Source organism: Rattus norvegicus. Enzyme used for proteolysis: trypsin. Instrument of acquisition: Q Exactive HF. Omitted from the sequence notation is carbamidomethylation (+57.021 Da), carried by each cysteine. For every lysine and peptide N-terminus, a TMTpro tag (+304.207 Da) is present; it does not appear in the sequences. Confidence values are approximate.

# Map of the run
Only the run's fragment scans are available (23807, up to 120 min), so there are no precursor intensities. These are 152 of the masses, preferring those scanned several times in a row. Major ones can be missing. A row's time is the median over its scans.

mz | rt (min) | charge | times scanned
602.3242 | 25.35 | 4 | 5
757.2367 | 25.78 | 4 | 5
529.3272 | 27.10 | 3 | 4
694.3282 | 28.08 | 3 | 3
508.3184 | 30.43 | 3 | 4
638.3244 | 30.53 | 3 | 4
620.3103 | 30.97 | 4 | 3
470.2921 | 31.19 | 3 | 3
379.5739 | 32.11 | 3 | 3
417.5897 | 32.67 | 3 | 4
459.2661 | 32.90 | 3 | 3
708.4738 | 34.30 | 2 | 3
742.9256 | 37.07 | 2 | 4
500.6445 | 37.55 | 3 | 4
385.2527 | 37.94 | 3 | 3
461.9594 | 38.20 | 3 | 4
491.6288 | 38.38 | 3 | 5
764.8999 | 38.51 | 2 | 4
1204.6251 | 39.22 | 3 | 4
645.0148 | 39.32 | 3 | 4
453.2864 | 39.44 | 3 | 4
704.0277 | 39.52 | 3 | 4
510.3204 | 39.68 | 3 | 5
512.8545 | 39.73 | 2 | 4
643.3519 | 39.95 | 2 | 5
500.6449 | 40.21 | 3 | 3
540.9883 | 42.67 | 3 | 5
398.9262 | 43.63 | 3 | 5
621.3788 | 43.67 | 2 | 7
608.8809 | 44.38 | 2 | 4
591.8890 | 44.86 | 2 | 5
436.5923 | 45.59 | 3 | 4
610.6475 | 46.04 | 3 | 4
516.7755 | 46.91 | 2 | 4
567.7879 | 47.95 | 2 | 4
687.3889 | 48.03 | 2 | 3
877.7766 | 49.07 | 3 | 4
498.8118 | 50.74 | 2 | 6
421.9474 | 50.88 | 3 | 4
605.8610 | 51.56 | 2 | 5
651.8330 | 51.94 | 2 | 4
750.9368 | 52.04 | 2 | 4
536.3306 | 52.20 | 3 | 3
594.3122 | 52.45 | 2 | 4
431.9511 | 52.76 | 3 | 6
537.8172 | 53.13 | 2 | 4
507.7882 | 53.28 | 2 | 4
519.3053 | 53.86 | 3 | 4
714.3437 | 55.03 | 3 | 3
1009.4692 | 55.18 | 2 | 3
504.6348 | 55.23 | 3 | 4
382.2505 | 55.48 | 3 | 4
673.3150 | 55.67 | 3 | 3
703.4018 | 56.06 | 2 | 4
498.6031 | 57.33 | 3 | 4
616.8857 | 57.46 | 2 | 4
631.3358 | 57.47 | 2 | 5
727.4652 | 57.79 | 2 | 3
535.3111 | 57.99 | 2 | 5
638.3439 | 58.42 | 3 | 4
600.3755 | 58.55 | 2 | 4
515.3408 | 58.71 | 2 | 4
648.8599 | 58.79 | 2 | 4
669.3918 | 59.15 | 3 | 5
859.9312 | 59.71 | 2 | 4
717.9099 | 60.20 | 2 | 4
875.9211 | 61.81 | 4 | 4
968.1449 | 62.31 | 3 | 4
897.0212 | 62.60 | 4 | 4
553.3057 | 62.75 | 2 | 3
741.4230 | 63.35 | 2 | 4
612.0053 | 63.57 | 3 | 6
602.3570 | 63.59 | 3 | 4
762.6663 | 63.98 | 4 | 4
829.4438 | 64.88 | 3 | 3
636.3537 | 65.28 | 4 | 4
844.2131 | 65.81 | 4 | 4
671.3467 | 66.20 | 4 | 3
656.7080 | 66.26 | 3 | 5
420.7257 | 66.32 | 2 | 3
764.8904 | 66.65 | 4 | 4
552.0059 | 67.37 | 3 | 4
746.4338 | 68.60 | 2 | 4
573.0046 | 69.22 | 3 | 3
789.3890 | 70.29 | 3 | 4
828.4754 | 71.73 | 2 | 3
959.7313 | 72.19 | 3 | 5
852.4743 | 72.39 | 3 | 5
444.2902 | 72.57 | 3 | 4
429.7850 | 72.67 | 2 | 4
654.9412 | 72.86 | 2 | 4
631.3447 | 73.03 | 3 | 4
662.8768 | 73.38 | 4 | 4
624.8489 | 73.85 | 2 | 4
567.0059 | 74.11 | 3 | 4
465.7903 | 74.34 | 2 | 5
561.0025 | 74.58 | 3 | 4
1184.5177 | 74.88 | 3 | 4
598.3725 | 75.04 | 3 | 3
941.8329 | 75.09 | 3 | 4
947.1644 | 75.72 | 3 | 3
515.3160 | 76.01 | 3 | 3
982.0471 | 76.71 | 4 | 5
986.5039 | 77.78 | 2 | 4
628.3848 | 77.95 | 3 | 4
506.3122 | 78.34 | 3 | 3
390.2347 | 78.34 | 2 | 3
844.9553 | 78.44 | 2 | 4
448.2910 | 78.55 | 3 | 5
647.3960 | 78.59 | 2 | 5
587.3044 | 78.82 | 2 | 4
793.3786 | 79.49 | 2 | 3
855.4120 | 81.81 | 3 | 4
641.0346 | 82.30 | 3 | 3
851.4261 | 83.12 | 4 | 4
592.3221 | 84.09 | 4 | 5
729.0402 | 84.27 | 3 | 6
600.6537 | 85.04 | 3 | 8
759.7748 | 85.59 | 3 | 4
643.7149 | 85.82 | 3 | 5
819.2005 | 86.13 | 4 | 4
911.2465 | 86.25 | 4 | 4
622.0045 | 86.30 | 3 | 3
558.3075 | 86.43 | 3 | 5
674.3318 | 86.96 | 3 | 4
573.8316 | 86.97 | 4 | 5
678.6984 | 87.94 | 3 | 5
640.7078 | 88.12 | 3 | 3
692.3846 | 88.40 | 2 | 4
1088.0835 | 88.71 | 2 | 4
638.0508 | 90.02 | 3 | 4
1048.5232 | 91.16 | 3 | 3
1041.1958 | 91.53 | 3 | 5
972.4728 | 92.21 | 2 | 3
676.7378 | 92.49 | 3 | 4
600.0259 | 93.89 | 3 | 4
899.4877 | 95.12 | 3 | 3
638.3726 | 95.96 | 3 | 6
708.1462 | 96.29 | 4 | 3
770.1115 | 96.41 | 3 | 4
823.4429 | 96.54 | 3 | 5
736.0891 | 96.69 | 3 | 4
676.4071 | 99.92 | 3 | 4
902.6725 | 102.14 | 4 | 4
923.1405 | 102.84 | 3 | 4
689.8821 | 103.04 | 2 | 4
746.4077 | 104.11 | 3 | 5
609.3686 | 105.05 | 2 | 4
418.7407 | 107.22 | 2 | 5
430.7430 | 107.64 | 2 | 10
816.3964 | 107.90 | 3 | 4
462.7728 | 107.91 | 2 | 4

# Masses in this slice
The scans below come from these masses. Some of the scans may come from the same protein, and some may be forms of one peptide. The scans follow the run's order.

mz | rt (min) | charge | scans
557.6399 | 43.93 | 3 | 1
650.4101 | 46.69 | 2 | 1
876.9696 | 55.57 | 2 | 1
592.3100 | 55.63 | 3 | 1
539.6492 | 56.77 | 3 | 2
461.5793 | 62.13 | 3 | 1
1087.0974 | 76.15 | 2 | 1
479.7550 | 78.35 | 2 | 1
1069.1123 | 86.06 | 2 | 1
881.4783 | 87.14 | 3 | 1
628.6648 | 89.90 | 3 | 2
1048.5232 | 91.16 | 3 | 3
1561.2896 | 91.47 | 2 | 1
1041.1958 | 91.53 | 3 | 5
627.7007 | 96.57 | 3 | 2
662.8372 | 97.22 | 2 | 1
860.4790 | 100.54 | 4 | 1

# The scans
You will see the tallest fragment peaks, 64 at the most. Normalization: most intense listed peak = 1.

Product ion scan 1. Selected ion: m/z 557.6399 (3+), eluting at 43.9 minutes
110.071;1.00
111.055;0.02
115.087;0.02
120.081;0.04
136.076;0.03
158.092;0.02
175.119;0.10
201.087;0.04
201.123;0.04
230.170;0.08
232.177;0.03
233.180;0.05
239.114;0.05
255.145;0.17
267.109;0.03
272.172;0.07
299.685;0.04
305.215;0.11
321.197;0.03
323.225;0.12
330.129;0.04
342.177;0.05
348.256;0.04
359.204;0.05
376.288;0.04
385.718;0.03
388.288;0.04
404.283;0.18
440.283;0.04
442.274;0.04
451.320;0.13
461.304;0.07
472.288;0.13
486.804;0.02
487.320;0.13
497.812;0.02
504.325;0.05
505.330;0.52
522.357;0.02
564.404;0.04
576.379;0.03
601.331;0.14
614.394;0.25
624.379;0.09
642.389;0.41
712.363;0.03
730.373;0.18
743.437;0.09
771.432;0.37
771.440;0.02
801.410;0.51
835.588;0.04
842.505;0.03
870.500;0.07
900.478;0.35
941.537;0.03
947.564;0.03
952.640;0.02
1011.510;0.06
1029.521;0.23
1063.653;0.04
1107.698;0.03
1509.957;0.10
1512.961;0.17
Call: VTHEVAEELSPR 99%
What each peak is: 175.119 (y1+), 272.172 (y2+), 359.204 (y3+), 472.288 (y4+), 601.331 (y5+), 730.373 (y6+), 801.410 (y7+), 900.478 (y8+), 1029.521 (y9+), 404.283 (b1+), 505.330 (b2+), 642.389 (b3+), 771.432 (b4+), 870.500 (b5+), 941.537 (b6+), 158.092 (y1-NH3+), 255.145 (y2-NH3+), 342.177 (y3-NH3+), 712.363 (y6-H2O+), 1011.510 (y9-H2O+), 487.320 (b2-H2O+), 624.379 (b3-H2O+), 376.288 (a1+), 614.394 (a3+), 743.437 (a4+), 842.505 (a5+), 201.087 (int(AE)), 201.123 (int(LS)), 239.114 (int(TH)), 267.109 (int(HE)), 330.129 (int(AEE)), 110.071 (imm. H), 305.215 (cleaved tag)

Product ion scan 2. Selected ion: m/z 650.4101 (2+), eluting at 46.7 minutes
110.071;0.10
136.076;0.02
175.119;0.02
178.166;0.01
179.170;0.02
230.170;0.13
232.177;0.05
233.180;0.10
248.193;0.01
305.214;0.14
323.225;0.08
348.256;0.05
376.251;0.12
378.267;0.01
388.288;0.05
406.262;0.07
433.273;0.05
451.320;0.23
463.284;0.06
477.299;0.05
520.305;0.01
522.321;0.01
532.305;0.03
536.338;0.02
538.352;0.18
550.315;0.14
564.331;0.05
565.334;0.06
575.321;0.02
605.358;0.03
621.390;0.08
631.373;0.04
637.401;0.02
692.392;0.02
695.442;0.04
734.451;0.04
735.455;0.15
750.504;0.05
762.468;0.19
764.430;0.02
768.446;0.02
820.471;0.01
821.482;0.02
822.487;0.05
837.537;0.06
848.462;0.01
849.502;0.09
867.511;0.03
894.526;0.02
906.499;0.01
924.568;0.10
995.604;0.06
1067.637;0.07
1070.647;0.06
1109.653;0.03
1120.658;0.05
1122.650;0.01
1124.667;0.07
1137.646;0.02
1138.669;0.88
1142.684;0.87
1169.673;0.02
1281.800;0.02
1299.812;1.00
Call: ASSVLSK 60% or something unlisted 40%
What each peak is: 451.320 (y1+), 538.352 (y2+), 750.504 (y4+), 837.537 (y5+), 924.568 (y6+), 376.251 (b1+), 463.284 (b2+), 550.315 (b3+), 762.468 (b5+), 849.502 (b6+), 532.305 (b3-H2O+), 631.373 (b4-H2O+), 348.256 (a1+), 522.321 (a3+), 1299.812 (precursor+), 305.214 (cleaved tag)

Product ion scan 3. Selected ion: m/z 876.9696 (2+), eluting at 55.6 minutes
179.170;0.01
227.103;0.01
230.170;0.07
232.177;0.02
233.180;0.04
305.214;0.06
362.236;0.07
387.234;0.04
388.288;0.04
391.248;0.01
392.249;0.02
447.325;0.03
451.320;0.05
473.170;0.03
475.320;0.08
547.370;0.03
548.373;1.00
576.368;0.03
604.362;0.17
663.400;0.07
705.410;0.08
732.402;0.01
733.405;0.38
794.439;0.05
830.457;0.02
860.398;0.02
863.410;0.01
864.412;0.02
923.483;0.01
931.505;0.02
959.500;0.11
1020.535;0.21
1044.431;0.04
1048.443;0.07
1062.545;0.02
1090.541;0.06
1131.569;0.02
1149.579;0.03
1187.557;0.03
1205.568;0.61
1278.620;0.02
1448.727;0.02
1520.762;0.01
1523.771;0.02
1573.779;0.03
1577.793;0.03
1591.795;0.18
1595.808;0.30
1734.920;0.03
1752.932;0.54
Call: GLEEPEMDPK 99%
What each peak is: 451.320 (y1+), 548.373 (y2+), 663.400 (y3+), 794.439 (y4+), 923.483 (y5+), 1020.535 (y6+), 1149.579 (y7+), 1278.620 (y8+), 362.236 (b1+), 475.320 (b2+), 604.362 (b3+), 733.405 (b4+), 830.457 (b5+), 959.500 (b6+), 1090.541 (b7+), 1205.568 (b8+), 1131.569 (y7-H2O+), 1187.557 (b8-H2O+), 447.325 (a2+), 576.368 (a3+), 705.410 (a4+), 931.505 (a6+), 1062.545 (a7+), 1752.932 (precursor+), 227.103 (int(EP)), 473.170 (int(PEMD)), 305.214 (cleaved tag)

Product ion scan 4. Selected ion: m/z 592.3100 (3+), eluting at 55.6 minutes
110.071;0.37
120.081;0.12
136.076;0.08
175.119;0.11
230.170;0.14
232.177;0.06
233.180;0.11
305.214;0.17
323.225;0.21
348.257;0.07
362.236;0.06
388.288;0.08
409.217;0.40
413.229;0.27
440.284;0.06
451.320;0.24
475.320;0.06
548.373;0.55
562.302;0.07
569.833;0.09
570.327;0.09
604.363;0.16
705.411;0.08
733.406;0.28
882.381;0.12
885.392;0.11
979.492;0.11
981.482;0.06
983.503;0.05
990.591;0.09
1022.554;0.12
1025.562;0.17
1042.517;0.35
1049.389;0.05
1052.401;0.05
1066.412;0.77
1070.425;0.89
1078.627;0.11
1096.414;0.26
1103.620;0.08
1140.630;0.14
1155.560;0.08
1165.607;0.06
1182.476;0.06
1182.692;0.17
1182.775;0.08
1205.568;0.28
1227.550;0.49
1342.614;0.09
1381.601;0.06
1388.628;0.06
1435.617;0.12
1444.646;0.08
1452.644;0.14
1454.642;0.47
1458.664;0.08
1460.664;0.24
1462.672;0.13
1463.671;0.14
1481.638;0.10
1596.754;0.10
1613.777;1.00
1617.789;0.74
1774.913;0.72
Compared with scan 3, the neutral mass is about 21.98 Da heavier. Shared peaks include that scan's b1+, b2+, b3+, b4+, y1+ and y2+. Shifted by that mass: scan 3's b8+ to 1227.550, y6+ to 1042.517.
Call: GLEEPEMDPK with a sodium ion in place of a proton (+21.982 Da) (unlocalised) 90%
What each peak is: 451.320 (y1+), 548.373 (y2+), 1042.517 (y6+), 362.236 (b1+), 475.320 (b2+), 604.363 (b3+), 733.406 (b4+), 1227.550 (b8+), 705.411 (a4+), 1774.913 (precursor+), 305.214 (cleaved tag)

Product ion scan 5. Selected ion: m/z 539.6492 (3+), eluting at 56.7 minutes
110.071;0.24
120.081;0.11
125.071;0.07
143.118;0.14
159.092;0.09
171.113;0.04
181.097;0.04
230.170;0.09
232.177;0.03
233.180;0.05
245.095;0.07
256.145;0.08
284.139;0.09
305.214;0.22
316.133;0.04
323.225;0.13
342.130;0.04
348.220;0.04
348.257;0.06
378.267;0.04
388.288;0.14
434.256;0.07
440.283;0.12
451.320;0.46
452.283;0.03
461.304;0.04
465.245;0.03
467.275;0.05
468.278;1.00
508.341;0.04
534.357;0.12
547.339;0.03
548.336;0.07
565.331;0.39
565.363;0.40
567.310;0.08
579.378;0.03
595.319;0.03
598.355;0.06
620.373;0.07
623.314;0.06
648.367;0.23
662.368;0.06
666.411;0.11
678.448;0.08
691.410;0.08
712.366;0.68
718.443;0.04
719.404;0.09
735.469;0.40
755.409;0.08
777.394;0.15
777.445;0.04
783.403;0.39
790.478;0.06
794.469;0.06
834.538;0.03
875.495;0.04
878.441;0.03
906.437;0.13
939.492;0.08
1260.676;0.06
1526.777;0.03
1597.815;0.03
Call: YPM[+15.9949]AVGLNK 99%
What each peak is: 451.320 (y1+), 565.363 (y2+), 678.448 (y3+), 735.469 (y4+), 834.538 (y5+), 468.278 (b1+), 565.331 (b2+), 712.366 (b3+), 783.403 (b4+), 939.492 (b6+), 548.336 (y2-NH3+), 718.443 (y4-NH3+), 648.367 (b3-CH4SO+), 719.404 (b4-CH4SO+), 875.495 (b6-CH4SO+), 440.283 (a1+), 755.409 (a4+), 143.118 (int(AV-CO)), 171.113 (int(AV)), 245.095 (int(PM[+15.9949])), 316.133 (int(PM[+15.9949]A)), 305.214 (cleaved tag)

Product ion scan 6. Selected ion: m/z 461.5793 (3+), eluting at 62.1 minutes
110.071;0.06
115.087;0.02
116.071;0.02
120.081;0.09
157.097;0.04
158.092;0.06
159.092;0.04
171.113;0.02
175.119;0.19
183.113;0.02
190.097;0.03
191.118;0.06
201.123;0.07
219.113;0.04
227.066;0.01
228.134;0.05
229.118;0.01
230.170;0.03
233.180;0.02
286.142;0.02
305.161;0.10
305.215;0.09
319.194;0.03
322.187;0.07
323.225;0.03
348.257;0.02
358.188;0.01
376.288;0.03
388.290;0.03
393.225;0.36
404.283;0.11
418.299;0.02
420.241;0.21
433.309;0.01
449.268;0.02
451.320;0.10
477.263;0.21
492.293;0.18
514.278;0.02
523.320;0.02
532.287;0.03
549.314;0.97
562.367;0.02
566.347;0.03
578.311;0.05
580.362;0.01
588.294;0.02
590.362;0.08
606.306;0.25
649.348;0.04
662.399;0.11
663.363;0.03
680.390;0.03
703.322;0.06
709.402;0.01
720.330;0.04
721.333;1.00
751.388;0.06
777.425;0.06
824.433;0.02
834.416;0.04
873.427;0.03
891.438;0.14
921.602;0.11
Call: N[+0.9840]GEDLGVAFR 99%
What each peak is: 175.119 (y1+), 322.187 (y2+), 393.225 (y3+), 492.293 (y4+), 549.314 (y5+), 662.399 (y6+), 777.425 (y7+), 420.241 (b1+), 477.263 (b2+), 606.306 (b3+), 721.333 (b4+), 834.416 (b5+), 891.438 (b6+), 158.092 (y1-NH3+), 305.161 (y2-NH3+), 532.287 (y5-NH3+), 588.294 (b3-H2O+), 703.322 (b4-H2O+), 873.427 (b6-H2O+), 449.268 (a2+), 578.311 (a3+), 157.097 (int(GV)), 171.113 (int(LG)), 191.118 (int(AF-CO)), 201.123 (int(DL-CO)), 219.113 (int(AF)), 228.134 (int(GVA)), 229.118 (int(DL)), 286.142 (int(DLG)), 120.081 (imm. F), 305.215 (cleaved tag)

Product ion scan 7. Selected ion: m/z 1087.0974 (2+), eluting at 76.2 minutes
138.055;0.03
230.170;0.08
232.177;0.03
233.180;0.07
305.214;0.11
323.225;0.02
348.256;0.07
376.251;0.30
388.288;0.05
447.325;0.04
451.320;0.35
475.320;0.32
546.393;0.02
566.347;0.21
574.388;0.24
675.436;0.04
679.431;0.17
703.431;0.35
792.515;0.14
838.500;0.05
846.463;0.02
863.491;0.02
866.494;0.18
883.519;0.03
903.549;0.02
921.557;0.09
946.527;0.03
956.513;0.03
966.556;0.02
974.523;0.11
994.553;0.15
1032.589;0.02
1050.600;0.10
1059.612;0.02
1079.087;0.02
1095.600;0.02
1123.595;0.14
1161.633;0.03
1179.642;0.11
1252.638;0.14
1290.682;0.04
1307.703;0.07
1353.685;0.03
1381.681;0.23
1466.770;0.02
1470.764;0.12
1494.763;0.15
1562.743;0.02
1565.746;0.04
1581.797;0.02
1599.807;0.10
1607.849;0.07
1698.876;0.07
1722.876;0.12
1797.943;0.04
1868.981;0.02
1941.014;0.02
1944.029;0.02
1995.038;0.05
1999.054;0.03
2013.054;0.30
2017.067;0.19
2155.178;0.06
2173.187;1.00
Call: AVVEYQEEELLDK 99%
What each peak is: 451.320 (y1+), 566.347 (y2+), 679.431 (y3+), 792.515 (y4+), 921.557 (y5+), 1050.600 (y6+), 1179.642 (y7+), 1307.703 (y8+), 1470.764 (y9+), 1599.807 (y10+), 1698.876 (y11+), 1797.943 (y12+), 376.251 (b1+), 475.320 (b2+), 574.388 (b3+), 703.431 (b4+), 866.494 (b5+), 994.553 (b6+), 1123.595 (b7+), 1252.638 (b8+), 1381.681 (b9+), 1494.763 (b10+), 1607.849 (b11+), 1722.876 (b12+), 903.549 (y5-H2O+), 1032.589 (y6-H2O+), 1161.633 (y7-H2O+), 1290.682 (y8-NH3+), 1581.797 (y10-H2O+), 348.256 (a1+), 447.325 (a2+), 546.393 (a3+), 675.436 (a4+), 838.500 (a5+), 966.556 (a6+), 1095.600 (a7+), 1353.685 (a9+), 1466.770 (a10+), 2173.187 (precursor+), 305.214 (cleaved tag)

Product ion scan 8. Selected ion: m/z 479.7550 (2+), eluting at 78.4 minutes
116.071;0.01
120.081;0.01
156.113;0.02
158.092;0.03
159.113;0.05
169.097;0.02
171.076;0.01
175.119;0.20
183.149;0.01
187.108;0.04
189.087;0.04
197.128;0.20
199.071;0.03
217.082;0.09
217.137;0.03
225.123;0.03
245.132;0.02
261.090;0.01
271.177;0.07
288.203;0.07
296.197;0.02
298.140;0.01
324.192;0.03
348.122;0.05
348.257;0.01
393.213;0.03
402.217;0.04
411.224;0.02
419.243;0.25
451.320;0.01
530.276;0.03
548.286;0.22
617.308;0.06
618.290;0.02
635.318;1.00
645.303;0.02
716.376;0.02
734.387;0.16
Call: unknown

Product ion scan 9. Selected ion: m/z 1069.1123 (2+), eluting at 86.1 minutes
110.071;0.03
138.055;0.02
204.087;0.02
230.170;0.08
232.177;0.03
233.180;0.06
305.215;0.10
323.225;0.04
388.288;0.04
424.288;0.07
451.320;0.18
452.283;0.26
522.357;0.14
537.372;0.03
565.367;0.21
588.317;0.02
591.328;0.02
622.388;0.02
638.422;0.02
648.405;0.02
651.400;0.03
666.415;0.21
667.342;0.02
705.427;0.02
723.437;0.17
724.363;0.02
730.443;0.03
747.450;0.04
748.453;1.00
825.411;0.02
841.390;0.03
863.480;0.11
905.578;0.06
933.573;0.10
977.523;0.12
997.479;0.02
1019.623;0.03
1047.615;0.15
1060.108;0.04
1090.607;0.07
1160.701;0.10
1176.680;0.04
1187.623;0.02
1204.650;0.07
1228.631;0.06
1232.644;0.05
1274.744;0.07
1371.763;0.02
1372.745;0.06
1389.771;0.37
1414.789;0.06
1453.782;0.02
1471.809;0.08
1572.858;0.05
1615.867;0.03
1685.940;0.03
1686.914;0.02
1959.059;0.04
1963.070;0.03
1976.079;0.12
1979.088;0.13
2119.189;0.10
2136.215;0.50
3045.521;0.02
Call: FLTGPLNLNDPEAK 99%
What each peak is: 451.320 (y1+), 522.357 (y2+), 651.400 (y3+), 748.453 (y4+), 863.480 (y5+), 977.523 (y6+), 1090.607 (y7+), 1204.650 (y8+), 1414.789 (y10+), 1471.809 (y11+), 1572.858 (y12+), 1685.940 (y13+), 452.283 (b1+), 565.367 (b2+), 666.415 (b3+), 723.437 (b4+), 933.573 (b6+), 1047.615 (b7+), 1160.701 (b8+), 1274.744 (b9+), 1389.771 (b10+), 1615.867 (b12+), 1686.914 (b13+), 730.443 (y4-H2O+), 1187.623 (y8-NH3+), 648.405 (b3-H2O+), 705.427 (b4-H2O+), 1371.763 (b10-H2O+), 1372.745 (b10-NH3+), 424.288 (a1+), 537.372 (a2+), 638.422 (a3+), 905.578 (a6+), 1019.623 (a7+), 1060.108 (precursor-H2O++), 667.342 (int(PLNLND)), 305.215 (cleaved tag)

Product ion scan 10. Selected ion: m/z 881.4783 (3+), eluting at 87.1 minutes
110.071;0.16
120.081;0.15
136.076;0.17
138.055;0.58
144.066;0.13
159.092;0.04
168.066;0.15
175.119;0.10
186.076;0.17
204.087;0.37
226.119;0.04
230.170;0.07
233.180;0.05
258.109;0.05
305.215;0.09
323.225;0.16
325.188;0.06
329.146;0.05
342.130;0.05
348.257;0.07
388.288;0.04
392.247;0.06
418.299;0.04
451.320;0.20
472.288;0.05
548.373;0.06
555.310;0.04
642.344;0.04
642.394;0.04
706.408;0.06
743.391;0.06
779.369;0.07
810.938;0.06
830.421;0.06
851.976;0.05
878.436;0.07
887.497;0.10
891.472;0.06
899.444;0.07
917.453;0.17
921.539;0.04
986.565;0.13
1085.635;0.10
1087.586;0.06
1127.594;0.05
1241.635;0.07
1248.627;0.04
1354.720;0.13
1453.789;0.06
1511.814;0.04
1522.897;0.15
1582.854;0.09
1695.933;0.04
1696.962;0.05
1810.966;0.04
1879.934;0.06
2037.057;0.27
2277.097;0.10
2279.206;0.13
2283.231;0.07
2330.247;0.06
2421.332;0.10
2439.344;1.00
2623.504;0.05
Call: SYSTSSPINIVVSSAGLSPIR with O-linked sugar of composition HexNAc1 (+203.079 Da); the site is not settled 90%
What each peak is: 175.119 (y1+), 472.288 (y4+), 642.394 (y6+), 887.497 (y9+), 986.565 (y10+), 1085.635 (y11+), 1522.897 (y15+), 1696.962 (y17+), 392.247 (b1+), 555.310 (b2+), 642.344 (b3+), 743.391 (b4+), 830.421 (b5+), 917.453 (b6+), 1127.594 (b8+), 1241.635 (b9+), 1354.720 (b10+), 1453.789 (b11+), 899.444 (b6-H2O+), 138.055 (HexNAc fragment), 144.066 (HexNAc fragment), 168.066 (HexNAc-2H2O), 186.076 (HexNAc-H2O), 204.087 (HexNAc), 2439.344 (Y0+), 325.188 (int(PIN)), 136.076 (imm. Y), 305.215 (cleaved tag)

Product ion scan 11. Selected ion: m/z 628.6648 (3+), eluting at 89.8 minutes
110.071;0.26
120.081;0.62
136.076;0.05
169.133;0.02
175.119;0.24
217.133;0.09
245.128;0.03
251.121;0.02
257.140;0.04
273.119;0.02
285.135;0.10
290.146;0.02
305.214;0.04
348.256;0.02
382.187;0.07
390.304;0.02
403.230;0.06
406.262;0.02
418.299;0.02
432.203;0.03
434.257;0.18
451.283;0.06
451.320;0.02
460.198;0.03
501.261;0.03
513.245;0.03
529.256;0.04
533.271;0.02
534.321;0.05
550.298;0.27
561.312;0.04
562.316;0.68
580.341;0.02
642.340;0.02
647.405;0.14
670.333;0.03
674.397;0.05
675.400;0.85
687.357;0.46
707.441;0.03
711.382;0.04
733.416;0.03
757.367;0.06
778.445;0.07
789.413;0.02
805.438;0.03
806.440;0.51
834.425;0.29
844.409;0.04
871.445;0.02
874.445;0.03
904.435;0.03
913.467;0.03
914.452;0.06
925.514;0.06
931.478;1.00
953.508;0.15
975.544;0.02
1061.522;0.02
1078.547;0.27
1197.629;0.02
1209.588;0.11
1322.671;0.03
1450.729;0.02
Call: EQLMFPFHFLDR 99%
What each peak is: 175.119 (y1+), 290.146 (y2+), 403.230 (y3+), 550.298 (y4+), 687.357 (y5+), 834.425 (y6+), 931.478 (y7+), 1078.547 (y8+), 1209.588 (y9+), 1322.671 (y10+), 1450.729 (y11+), 434.257 (b1+), 562.316 (b2+), 675.400 (b3+), 806.440 (b4+), 953.508 (b5+), 1197.629 (b7+), 273.119 (y2-NH3+), 533.271 (y4-NH3+), 670.333 (y5-NH3+), 913.467 (y7-H2O+), 914.452 (y7-NH3+), 1061.522 (y8-NH3+), 789.413 (b4-NH3+), 406.262 (a1+), 534.321 (a2+), 647.405 (a3+), 778.445 (a4+), 925.514 (a5+), 217.133 (int(FP-CO)), 245.128 (int(FP)), 257.140 (int(FH-CO)), 285.135 (int(FH)), 382.187 (int(PFH)), 432.203 (int(FHF)), 513.245 (int(HFLD)), 529.256 (int(FPFH)), 642.340 (int(PFHFL)), 757.367 (int(PFHFLD)), 110.071 (imm. H), 120.081 (imm. F), 305.214 (cleaved tag)

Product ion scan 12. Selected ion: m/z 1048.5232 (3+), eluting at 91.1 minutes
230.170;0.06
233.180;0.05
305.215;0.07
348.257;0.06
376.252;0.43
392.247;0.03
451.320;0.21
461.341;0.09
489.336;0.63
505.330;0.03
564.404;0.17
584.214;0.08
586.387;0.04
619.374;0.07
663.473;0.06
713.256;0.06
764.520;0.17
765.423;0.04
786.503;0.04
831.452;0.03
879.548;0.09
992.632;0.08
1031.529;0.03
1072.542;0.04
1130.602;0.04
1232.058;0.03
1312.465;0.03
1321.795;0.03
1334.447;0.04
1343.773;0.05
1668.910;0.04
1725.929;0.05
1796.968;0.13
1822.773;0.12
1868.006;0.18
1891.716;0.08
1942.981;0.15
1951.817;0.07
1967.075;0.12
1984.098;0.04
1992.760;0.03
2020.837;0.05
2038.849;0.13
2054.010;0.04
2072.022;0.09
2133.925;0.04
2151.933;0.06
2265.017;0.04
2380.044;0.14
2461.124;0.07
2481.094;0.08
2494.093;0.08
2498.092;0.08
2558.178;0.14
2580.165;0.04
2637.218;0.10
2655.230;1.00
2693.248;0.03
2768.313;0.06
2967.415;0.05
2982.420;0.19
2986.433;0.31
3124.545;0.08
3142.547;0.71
Call: AIPPGCGDEPEEEDESILDTVIK, carrying a sodium ion in place of a proton (+21.982 Da) at an undetermined site 90%
What each peak is: 451.320 (y1+), 564.404 (y2+), 663.473 (y3+), 764.520 (y4+), 879.548 (y5+), 992.632 (y6+), 1321.795 (y9+), 1942.981 (y14+), 2072.022 (y15+), 2461.124 (y19+), 2558.178 (y20+), 2655.230 (y21+), 2768.313 (y22+), 376.252 (b1+), 489.336 (b2+), 586.387 (b3+), 1072.542 (b8+), 1822.773 (b14+), 1951.817 (b15+), 2038.849 (b16+), 2151.933 (b17+), 2265.017 (b18+), 2380.044 (b19+), 2481.094 (b20+), 2580.165 (b21+), 2693.248 (b22+), 2054.010 (y15-H2O+), 2637.218 (y21-H2O+), 2020.837 (b16-H2O+), 2133.925 (b17-H2O+), 348.257 (a1+), 461.341 (a2+), 584.214 (int(PPGCGD)), 305.215 (cleaved tag)

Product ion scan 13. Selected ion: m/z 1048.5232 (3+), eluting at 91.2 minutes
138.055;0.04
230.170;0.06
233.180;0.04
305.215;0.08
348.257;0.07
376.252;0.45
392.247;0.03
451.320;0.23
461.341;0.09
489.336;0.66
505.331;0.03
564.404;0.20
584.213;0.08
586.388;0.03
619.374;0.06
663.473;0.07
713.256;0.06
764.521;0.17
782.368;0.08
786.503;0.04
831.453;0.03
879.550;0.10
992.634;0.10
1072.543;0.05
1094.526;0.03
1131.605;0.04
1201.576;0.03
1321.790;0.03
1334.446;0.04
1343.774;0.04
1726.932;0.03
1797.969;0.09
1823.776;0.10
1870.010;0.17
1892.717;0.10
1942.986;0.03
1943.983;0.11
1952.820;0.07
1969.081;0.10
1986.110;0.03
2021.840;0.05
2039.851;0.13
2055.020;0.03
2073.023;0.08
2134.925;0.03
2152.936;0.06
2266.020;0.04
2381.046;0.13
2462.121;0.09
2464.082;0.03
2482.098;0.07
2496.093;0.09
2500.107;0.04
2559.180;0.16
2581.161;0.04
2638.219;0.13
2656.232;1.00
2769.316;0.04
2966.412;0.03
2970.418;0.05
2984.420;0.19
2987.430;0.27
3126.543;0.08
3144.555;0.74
Same precursor as scan 12 and at about the same time. A modification may sit on another residue here, which would move the fragments between the two sites. Shared peaks include that scan's b8+, y1+, y2+, y3+, y4+, y5+, y6+ and y14+.
Call: AIPPGCGDEPEEEDESILDTVIK with a sodium ion in place of a proton (+21.982 Da) (unlocalised) 90%
What each peak is: 451.320 (y1+), 564.404 (y2+), 663.473 (y3+), 764.521 (y4+), 879.550 (y5+), 992.634 (y6+), 1343.774 (y9+), 1942.986 (y14+), 376.252 (b1+), 489.336 (b2+), 586.388 (b3+), 1072.543 (b8+), 1201.576 (b9+), 2638.219 (y21-NH3+), 348.257 (a1+), 461.341 (a2+), 584.213 (int(PPGCGD)), 305.215 (cleaved tag)

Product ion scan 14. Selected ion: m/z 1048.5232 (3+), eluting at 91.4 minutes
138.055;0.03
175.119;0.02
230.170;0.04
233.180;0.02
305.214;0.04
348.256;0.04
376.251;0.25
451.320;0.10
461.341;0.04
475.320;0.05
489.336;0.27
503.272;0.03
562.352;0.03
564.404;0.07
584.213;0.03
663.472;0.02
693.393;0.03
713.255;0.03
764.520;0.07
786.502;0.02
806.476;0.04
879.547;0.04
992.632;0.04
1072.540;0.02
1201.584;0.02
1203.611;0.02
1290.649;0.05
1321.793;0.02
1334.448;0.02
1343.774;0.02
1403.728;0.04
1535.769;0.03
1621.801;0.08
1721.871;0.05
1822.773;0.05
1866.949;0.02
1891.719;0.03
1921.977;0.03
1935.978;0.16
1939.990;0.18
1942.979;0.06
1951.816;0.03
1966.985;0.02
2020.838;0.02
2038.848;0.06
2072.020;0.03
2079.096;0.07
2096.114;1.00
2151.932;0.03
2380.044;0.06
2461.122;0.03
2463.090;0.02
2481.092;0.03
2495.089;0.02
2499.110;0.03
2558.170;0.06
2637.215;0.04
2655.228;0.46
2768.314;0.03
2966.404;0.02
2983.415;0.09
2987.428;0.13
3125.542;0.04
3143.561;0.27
The same precursor as scan 12 and at about the same time. Shared peaks include scan 12's y6+, y9+, y14+, y15+, y19+, y20+, y21+ and y22+.
Call: AIPPGCGDEPEEEDESILDTVIK and a sodium ion in place of a proton (+21.982 Da), position not fixed by the fragments 90%
What each peak is: 451.320 (y1+), 564.404 (y2+), 663.472 (y3+), 764.520 (y4+), 879.547 (y5+), 992.632 (y6+), 1321.793 (y9+), 1942.979 (y14+), 2072.020 (y15+), 2461.122 (y19+), 2558.170 (y20+), 2655.228 (y21+), 2768.314 (y22+), 376.251 (b1+), 489.336 (b2+), 1072.540 (b8+), 1201.584 (b9+), 1822.773 (b14+), 1951.816 (b15+), 2038.848 (b16+), 2151.932 (b17+), 2380.044 (b19+), 2481.092 (b20+), 2637.215 (y21-H2O+), 2020.838 (b16-H2O+), 2463.090 (b20-H2O+), 348.256 (a1+), 461.341 (a2+), 3143.561 (precursor+), 584.213 (int(PPGCGD)), 305.214 (cleaved tag)

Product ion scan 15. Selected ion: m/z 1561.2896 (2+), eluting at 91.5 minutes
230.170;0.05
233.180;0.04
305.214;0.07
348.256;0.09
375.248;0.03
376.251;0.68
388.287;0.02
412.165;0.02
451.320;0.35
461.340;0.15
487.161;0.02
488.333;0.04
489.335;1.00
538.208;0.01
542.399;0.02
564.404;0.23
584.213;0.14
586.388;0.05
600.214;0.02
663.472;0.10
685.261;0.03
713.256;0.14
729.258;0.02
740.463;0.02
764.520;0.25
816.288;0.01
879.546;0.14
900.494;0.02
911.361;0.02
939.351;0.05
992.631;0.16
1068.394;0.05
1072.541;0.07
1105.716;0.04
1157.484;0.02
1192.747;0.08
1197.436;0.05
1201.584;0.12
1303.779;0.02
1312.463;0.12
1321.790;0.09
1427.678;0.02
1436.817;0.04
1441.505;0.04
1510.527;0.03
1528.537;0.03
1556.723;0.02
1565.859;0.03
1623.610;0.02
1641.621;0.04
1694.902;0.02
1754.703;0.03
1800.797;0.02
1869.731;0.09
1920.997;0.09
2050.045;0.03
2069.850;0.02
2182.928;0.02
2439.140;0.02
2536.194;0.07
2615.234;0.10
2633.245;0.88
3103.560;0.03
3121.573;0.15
Compared with scan 12, the neutral mass is about 21.98 Da lighter. Recurring here: that scan's b8+, y1+, y2+, y3+, y4+, y5+, y6+ and y9+. Shifted by that mass: scan 12's b14+ to 1800.797, y14+ to 1920.997, y15+ to 2050.045, y19+ to 2439.140, y20+ to 2536.194.
Call: AIPPGCGDEPEEEDESILDTVIK 99%
What each peak is: 451.320 (y1+), 564.404 (y2+), 663.472 (y3+), 764.520 (y4+), 879.546 (y5+), 992.631 (y6+), 1105.716 (y7+), 1192.747 (y8+), 1321.790 (y9+), 1436.817 (y10+), 1565.859 (y11+), 1694.902 (y12+), 1920.997 (y14+), 2050.045 (y15+), 2439.140 (y19+), 2536.194 (y20+), 2633.245 (y21+), 376.251 (b1+), 489.335 (b2+), 586.388 (b3+), 740.463 (b5+), 900.494 (b6+), 1072.541 (b8+), 1201.584 (b9+), 1427.678 (b11+), 1556.723 (b12+), 1800.797 (b14+), 1303.779 (y9-H2O+), 2615.234 (y21-H2O+), 348.256 (a1+), 461.340 (a2+), 3121.573 (precursor+), 412.165 (int(PPGC)), 487.161 (int(PGCGD)), 584.213 (int(PPGCGD)), 600.214 (int(PEEED)), 729.258 (int(PEEEDE)), 305.214 (cleaved tag)

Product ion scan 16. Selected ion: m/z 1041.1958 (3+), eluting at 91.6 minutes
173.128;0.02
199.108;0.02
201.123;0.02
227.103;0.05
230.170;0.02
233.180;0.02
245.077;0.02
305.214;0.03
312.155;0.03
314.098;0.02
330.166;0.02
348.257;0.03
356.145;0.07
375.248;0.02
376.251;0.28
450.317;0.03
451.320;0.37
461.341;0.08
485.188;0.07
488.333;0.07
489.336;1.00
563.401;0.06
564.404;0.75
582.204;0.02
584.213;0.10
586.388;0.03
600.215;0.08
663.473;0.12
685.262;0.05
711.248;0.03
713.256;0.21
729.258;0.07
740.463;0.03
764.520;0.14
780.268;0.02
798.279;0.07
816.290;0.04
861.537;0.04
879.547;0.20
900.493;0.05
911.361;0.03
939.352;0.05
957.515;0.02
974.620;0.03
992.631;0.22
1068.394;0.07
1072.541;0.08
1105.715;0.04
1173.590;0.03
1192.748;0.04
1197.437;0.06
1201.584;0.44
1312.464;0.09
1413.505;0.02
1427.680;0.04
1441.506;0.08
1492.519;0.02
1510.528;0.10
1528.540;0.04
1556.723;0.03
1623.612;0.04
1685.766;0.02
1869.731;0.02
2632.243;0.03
The same neutral mass as scan 15, at another charge and at about the same time. Shared peaks include scan 15's y1+, y2+, y3+, y4+, y5+, y6+, y7+ and y8+.
Call: AIPPGCGDEPEEEDESILDTVIK 99%
What each peak is: 451.320 (y1+), 564.404 (y2+), 663.473 (y3+), 764.520 (y4+), 879.547 (y5+), 992.631 (y6+), 1105.715 (y7+), 1192.748 (y8+), 376.251 (b1+), 489.336 (b2+), 586.388 (b3+), 740.463 (b5+), 900.493 (b6+), 957.515 (b7+), 1072.541 (b8+), 1201.584 (b9+), 1427.680 (b11+), 1556.723 (b12+), 1685.766 (b13+), 861.537 (y5-H2O+), 974.620 (y6-H2O+), 348.257 (a1+), 461.341 (a2+), 1173.590 (a9+), 173.128 (int(SI-CO)), 199.108 (int(EP-CO)), 201.123 (int(SI)), 227.103 (int(EP)), 245.077 (int(DE)), 312.155 (int(ESI-H2O)), 330.166 (int(ESI)), 356.145 (int(EPE)), 485.188 (int(EPEE)), 584.213 (int(PPGCGD)), 600.215 (int(PEEED)), 729.258 (int(PEEEDE)), 305.214 (cleaved tag)

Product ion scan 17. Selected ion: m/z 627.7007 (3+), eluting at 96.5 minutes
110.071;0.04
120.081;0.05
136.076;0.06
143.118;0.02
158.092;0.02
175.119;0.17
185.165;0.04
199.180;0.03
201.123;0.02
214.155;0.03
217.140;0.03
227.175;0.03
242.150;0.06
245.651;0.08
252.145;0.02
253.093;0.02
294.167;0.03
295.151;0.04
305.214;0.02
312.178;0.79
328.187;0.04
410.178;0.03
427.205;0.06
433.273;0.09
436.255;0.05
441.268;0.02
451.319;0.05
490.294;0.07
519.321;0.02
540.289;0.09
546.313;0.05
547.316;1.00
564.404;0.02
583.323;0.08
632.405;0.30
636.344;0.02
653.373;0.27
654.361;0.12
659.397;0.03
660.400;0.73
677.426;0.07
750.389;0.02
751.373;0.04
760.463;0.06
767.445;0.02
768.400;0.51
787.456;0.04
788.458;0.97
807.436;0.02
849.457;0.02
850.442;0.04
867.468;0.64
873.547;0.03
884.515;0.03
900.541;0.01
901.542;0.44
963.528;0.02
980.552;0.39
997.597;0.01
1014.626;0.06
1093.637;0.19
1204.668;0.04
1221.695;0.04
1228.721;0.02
Call: QGGIQLLVDLLDHR 99%
What each peak is: 175.119 (y1+), 312.178 (y2+), 427.205 (y3+), 540.289 (y4+), 653.373 (y5+), 768.400 (y6+), 867.468 (y7+), 980.552 (y8+), 1093.637 (y9+), 1221.695 (y10+), 433.273 (b1+), 490.294 (b2+), 547.316 (b3+), 660.400 (b4+), 788.458 (b5+), 901.542 (b6+), 1014.626 (b7+), 1228.721 (b9+), 158.092 (y1-NH3+), 294.167 (y2-H2O+), 295.151 (y2-NH3+), 410.178 (y3-NH3+), 636.344 (y5-NH3+), 750.389 (y6-H2O+), 751.373 (y6-NH3+), 849.457 (y7-H2O+), 850.442 (y7-NH3+), 963.528 (y8-NH3+), 1204.668 (y10-NH3+), 884.515 (b6-NH3+), 997.597 (b7-NH3+), 519.321 (a3+), 632.405 (a4+), 760.463 (a5+), 873.547 (a6+), 199.180 (int(LL-CO)), 214.155 (int(IQ-CO)), 227.175 (int(LL)), 242.150 (int(IQ)), 253.093 (int(DH)), 328.187 (int(LVD)), 441.268 (int(LLVD)), 110.071 (imm. H), 305.214 (cleaved tag)

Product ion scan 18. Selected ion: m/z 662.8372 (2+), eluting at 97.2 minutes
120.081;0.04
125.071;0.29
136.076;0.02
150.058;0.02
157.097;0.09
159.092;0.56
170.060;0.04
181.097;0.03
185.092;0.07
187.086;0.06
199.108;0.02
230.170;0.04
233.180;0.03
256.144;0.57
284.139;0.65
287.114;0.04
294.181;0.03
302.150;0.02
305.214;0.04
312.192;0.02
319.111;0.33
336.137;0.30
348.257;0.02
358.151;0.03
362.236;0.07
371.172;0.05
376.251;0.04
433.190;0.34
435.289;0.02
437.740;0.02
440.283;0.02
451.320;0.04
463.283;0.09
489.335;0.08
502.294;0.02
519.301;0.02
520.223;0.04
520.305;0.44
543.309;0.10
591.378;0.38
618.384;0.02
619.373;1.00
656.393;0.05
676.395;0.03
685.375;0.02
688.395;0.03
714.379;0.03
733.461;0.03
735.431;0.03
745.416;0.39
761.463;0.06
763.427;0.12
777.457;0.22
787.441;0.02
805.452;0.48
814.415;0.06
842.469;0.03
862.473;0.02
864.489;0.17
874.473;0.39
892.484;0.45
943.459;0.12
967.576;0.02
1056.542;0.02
Call: GTGVWSPWM 99%
What each peak is: 150.058 (y1+), 336.137 (y2+), 433.190 (y3+), 520.223 (y4+), 362.236 (b1+), 463.283 (b2+), 520.305 (b3+), 619.373 (b4+), 805.452 (b5+), 892.484 (b6+), 502.294 (b3-H2O+), 787.441 (b5-H2O+), 874.473 (b6-H2O+), 435.289 (a2+), 591.378 (a4+), 777.457 (a5+), 864.489 (a6+), 157.097 (int(GV)), 185.092 (int(SP)), 256.144 (int(PW-CO)), 284.139 (int(PW)), 371.172 (int(WSP)), 159.092 (imm. W), 305.214 (cleaved tag)

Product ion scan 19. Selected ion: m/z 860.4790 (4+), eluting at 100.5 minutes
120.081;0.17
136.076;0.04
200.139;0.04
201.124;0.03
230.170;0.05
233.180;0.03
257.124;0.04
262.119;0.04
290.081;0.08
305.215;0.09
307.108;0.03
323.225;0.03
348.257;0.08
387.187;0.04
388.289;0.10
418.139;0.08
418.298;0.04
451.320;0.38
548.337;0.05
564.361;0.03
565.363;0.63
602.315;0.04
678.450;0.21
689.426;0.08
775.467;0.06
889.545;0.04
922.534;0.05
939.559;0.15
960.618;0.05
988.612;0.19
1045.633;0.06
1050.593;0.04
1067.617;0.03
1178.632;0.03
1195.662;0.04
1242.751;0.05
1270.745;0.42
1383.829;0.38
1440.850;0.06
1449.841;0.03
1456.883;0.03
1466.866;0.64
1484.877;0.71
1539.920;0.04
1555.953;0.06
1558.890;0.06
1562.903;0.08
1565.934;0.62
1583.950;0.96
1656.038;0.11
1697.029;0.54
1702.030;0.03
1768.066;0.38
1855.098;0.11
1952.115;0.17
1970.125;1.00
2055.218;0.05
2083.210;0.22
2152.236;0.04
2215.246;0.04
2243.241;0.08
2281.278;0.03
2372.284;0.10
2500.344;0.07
Call: RLDSIVGPQLTVLASDICEQFNINK 99%
What each peak is: 451.320 (y1+), 565.363 (y2+), 678.450 (y3+), 939.559 (y5+), 1067.617 (y6+), 689.426 (b3+), 889.545 (b5+), 988.612 (b6+), 1045.633 (b7+), 1270.745 (b9+), 1383.829 (b10+), 1484.877 (b11+), 1583.950 (b12+), 1697.029 (b13+), 1768.066 (b14+), 1855.098 (b15+), 1970.125 (b16+), 2083.210 (b17+), 2243.241 (b18+), 2372.284 (b19+), 2500.344 (b20+), 548.337 (y2-NH3+), 775.467 (y4-NH3+), 922.534 (y5-NH3+), 1050.593 (y6-NH3+), 1466.866 (b11-H2O+), 1565.934 (b12-H2O+), 1952.115 (b16-H2O+), 960.618 (a6+), 1242.751 (a9+), 1456.883 (a11+), 1555.953 (a12+), 2055.218 (a17+), 2215.246 (a18+), 201.124 (int(SI)), 262.119 (int(FN)), 290.081 (int(CE)), 387.187 (int(LASD)), 418.139 (int(CEQ)), 120.081 (imm. F), 305.215 (cleaved tag)

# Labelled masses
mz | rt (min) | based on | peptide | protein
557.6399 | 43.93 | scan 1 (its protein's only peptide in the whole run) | VTHEVAEELSPR | Peak1 (rests on one peptide)
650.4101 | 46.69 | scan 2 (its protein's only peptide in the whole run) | ASSVLSK (uncertain) | Mms19, if the peptide is right (rests on one peptide)
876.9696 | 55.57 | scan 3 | GLEEPEMDPK | Hnrnpul2
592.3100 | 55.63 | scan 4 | GLEEPEMDPK with a sodium ion in place of a proton (+21.982 Da) (unlocalised) | Hnrnpul2
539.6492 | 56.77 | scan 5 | YPM[+15.9949]AVGLNK | Rpl36
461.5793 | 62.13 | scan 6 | N[+0.9840]GEDLGVAFR | Hnrnpul2
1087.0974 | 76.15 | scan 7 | AVVEYQEEELLDK | Similar to CG14980-PB, isoform CRA_a (A6K1I5)
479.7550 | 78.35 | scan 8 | unknown | -
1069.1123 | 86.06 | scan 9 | FLTGPLNLNDPEAK | Similar to CG14980-PB, isoform CRA_a (A6K1I5)
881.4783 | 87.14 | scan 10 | SYSTSSPINIVVSSAGLSPIR with O-linked sugar of composition HexNAc1 (+203.079 Da) (unlocalised) | Ctnnd2
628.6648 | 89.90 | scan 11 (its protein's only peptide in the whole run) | EQLMFPFHFLDR | Mrps9 (rests on one peptide)
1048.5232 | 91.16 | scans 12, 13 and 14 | AIPPGCGDEPEEEDESILDTVIK with a sodium ion in place of a proton (+21.982 Da); the site is not settled | Cplx1
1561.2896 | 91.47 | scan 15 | AIPPGCGDEPEEEDESILDTVIK | Cplx1
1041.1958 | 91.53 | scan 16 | AIPPGCGDEPEEEDESILDTVIK | Cplx1
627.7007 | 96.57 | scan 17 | QGGIQLLVDLLDHR | Ctnnd2
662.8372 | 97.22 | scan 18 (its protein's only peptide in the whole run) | GTGVWSPWM | Arsb (rests on one peptide)
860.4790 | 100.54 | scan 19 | RLDSIVGPQLTVLASDICEQFNINK | Similar to CG14980-PB, isoform CRA_a (A6K1I5)

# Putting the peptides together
- Scans 3, 4 and 6: 2 peptides of Heterogeneous nuclear ribonucleoprotein U-like protein 2 (Hnrnpul2, A6HZV0). These scans cover residues 390-399 and 508-517 of its 758 residues.
- Scans 7, 9 and 19: 3 peptides of Similar to CG14980-PB, isoform CRA_a (RGD1306410, A6K1I5). These scans cover residues 19-31, 181-194 and 240-264 of its 381 residues.
- Scans 10 and 17: 2 peptides of Catenin delta 2 (Ctnnd2, F1M787). These scans cover residues 307-327 and 588-601 of its 1247 residues.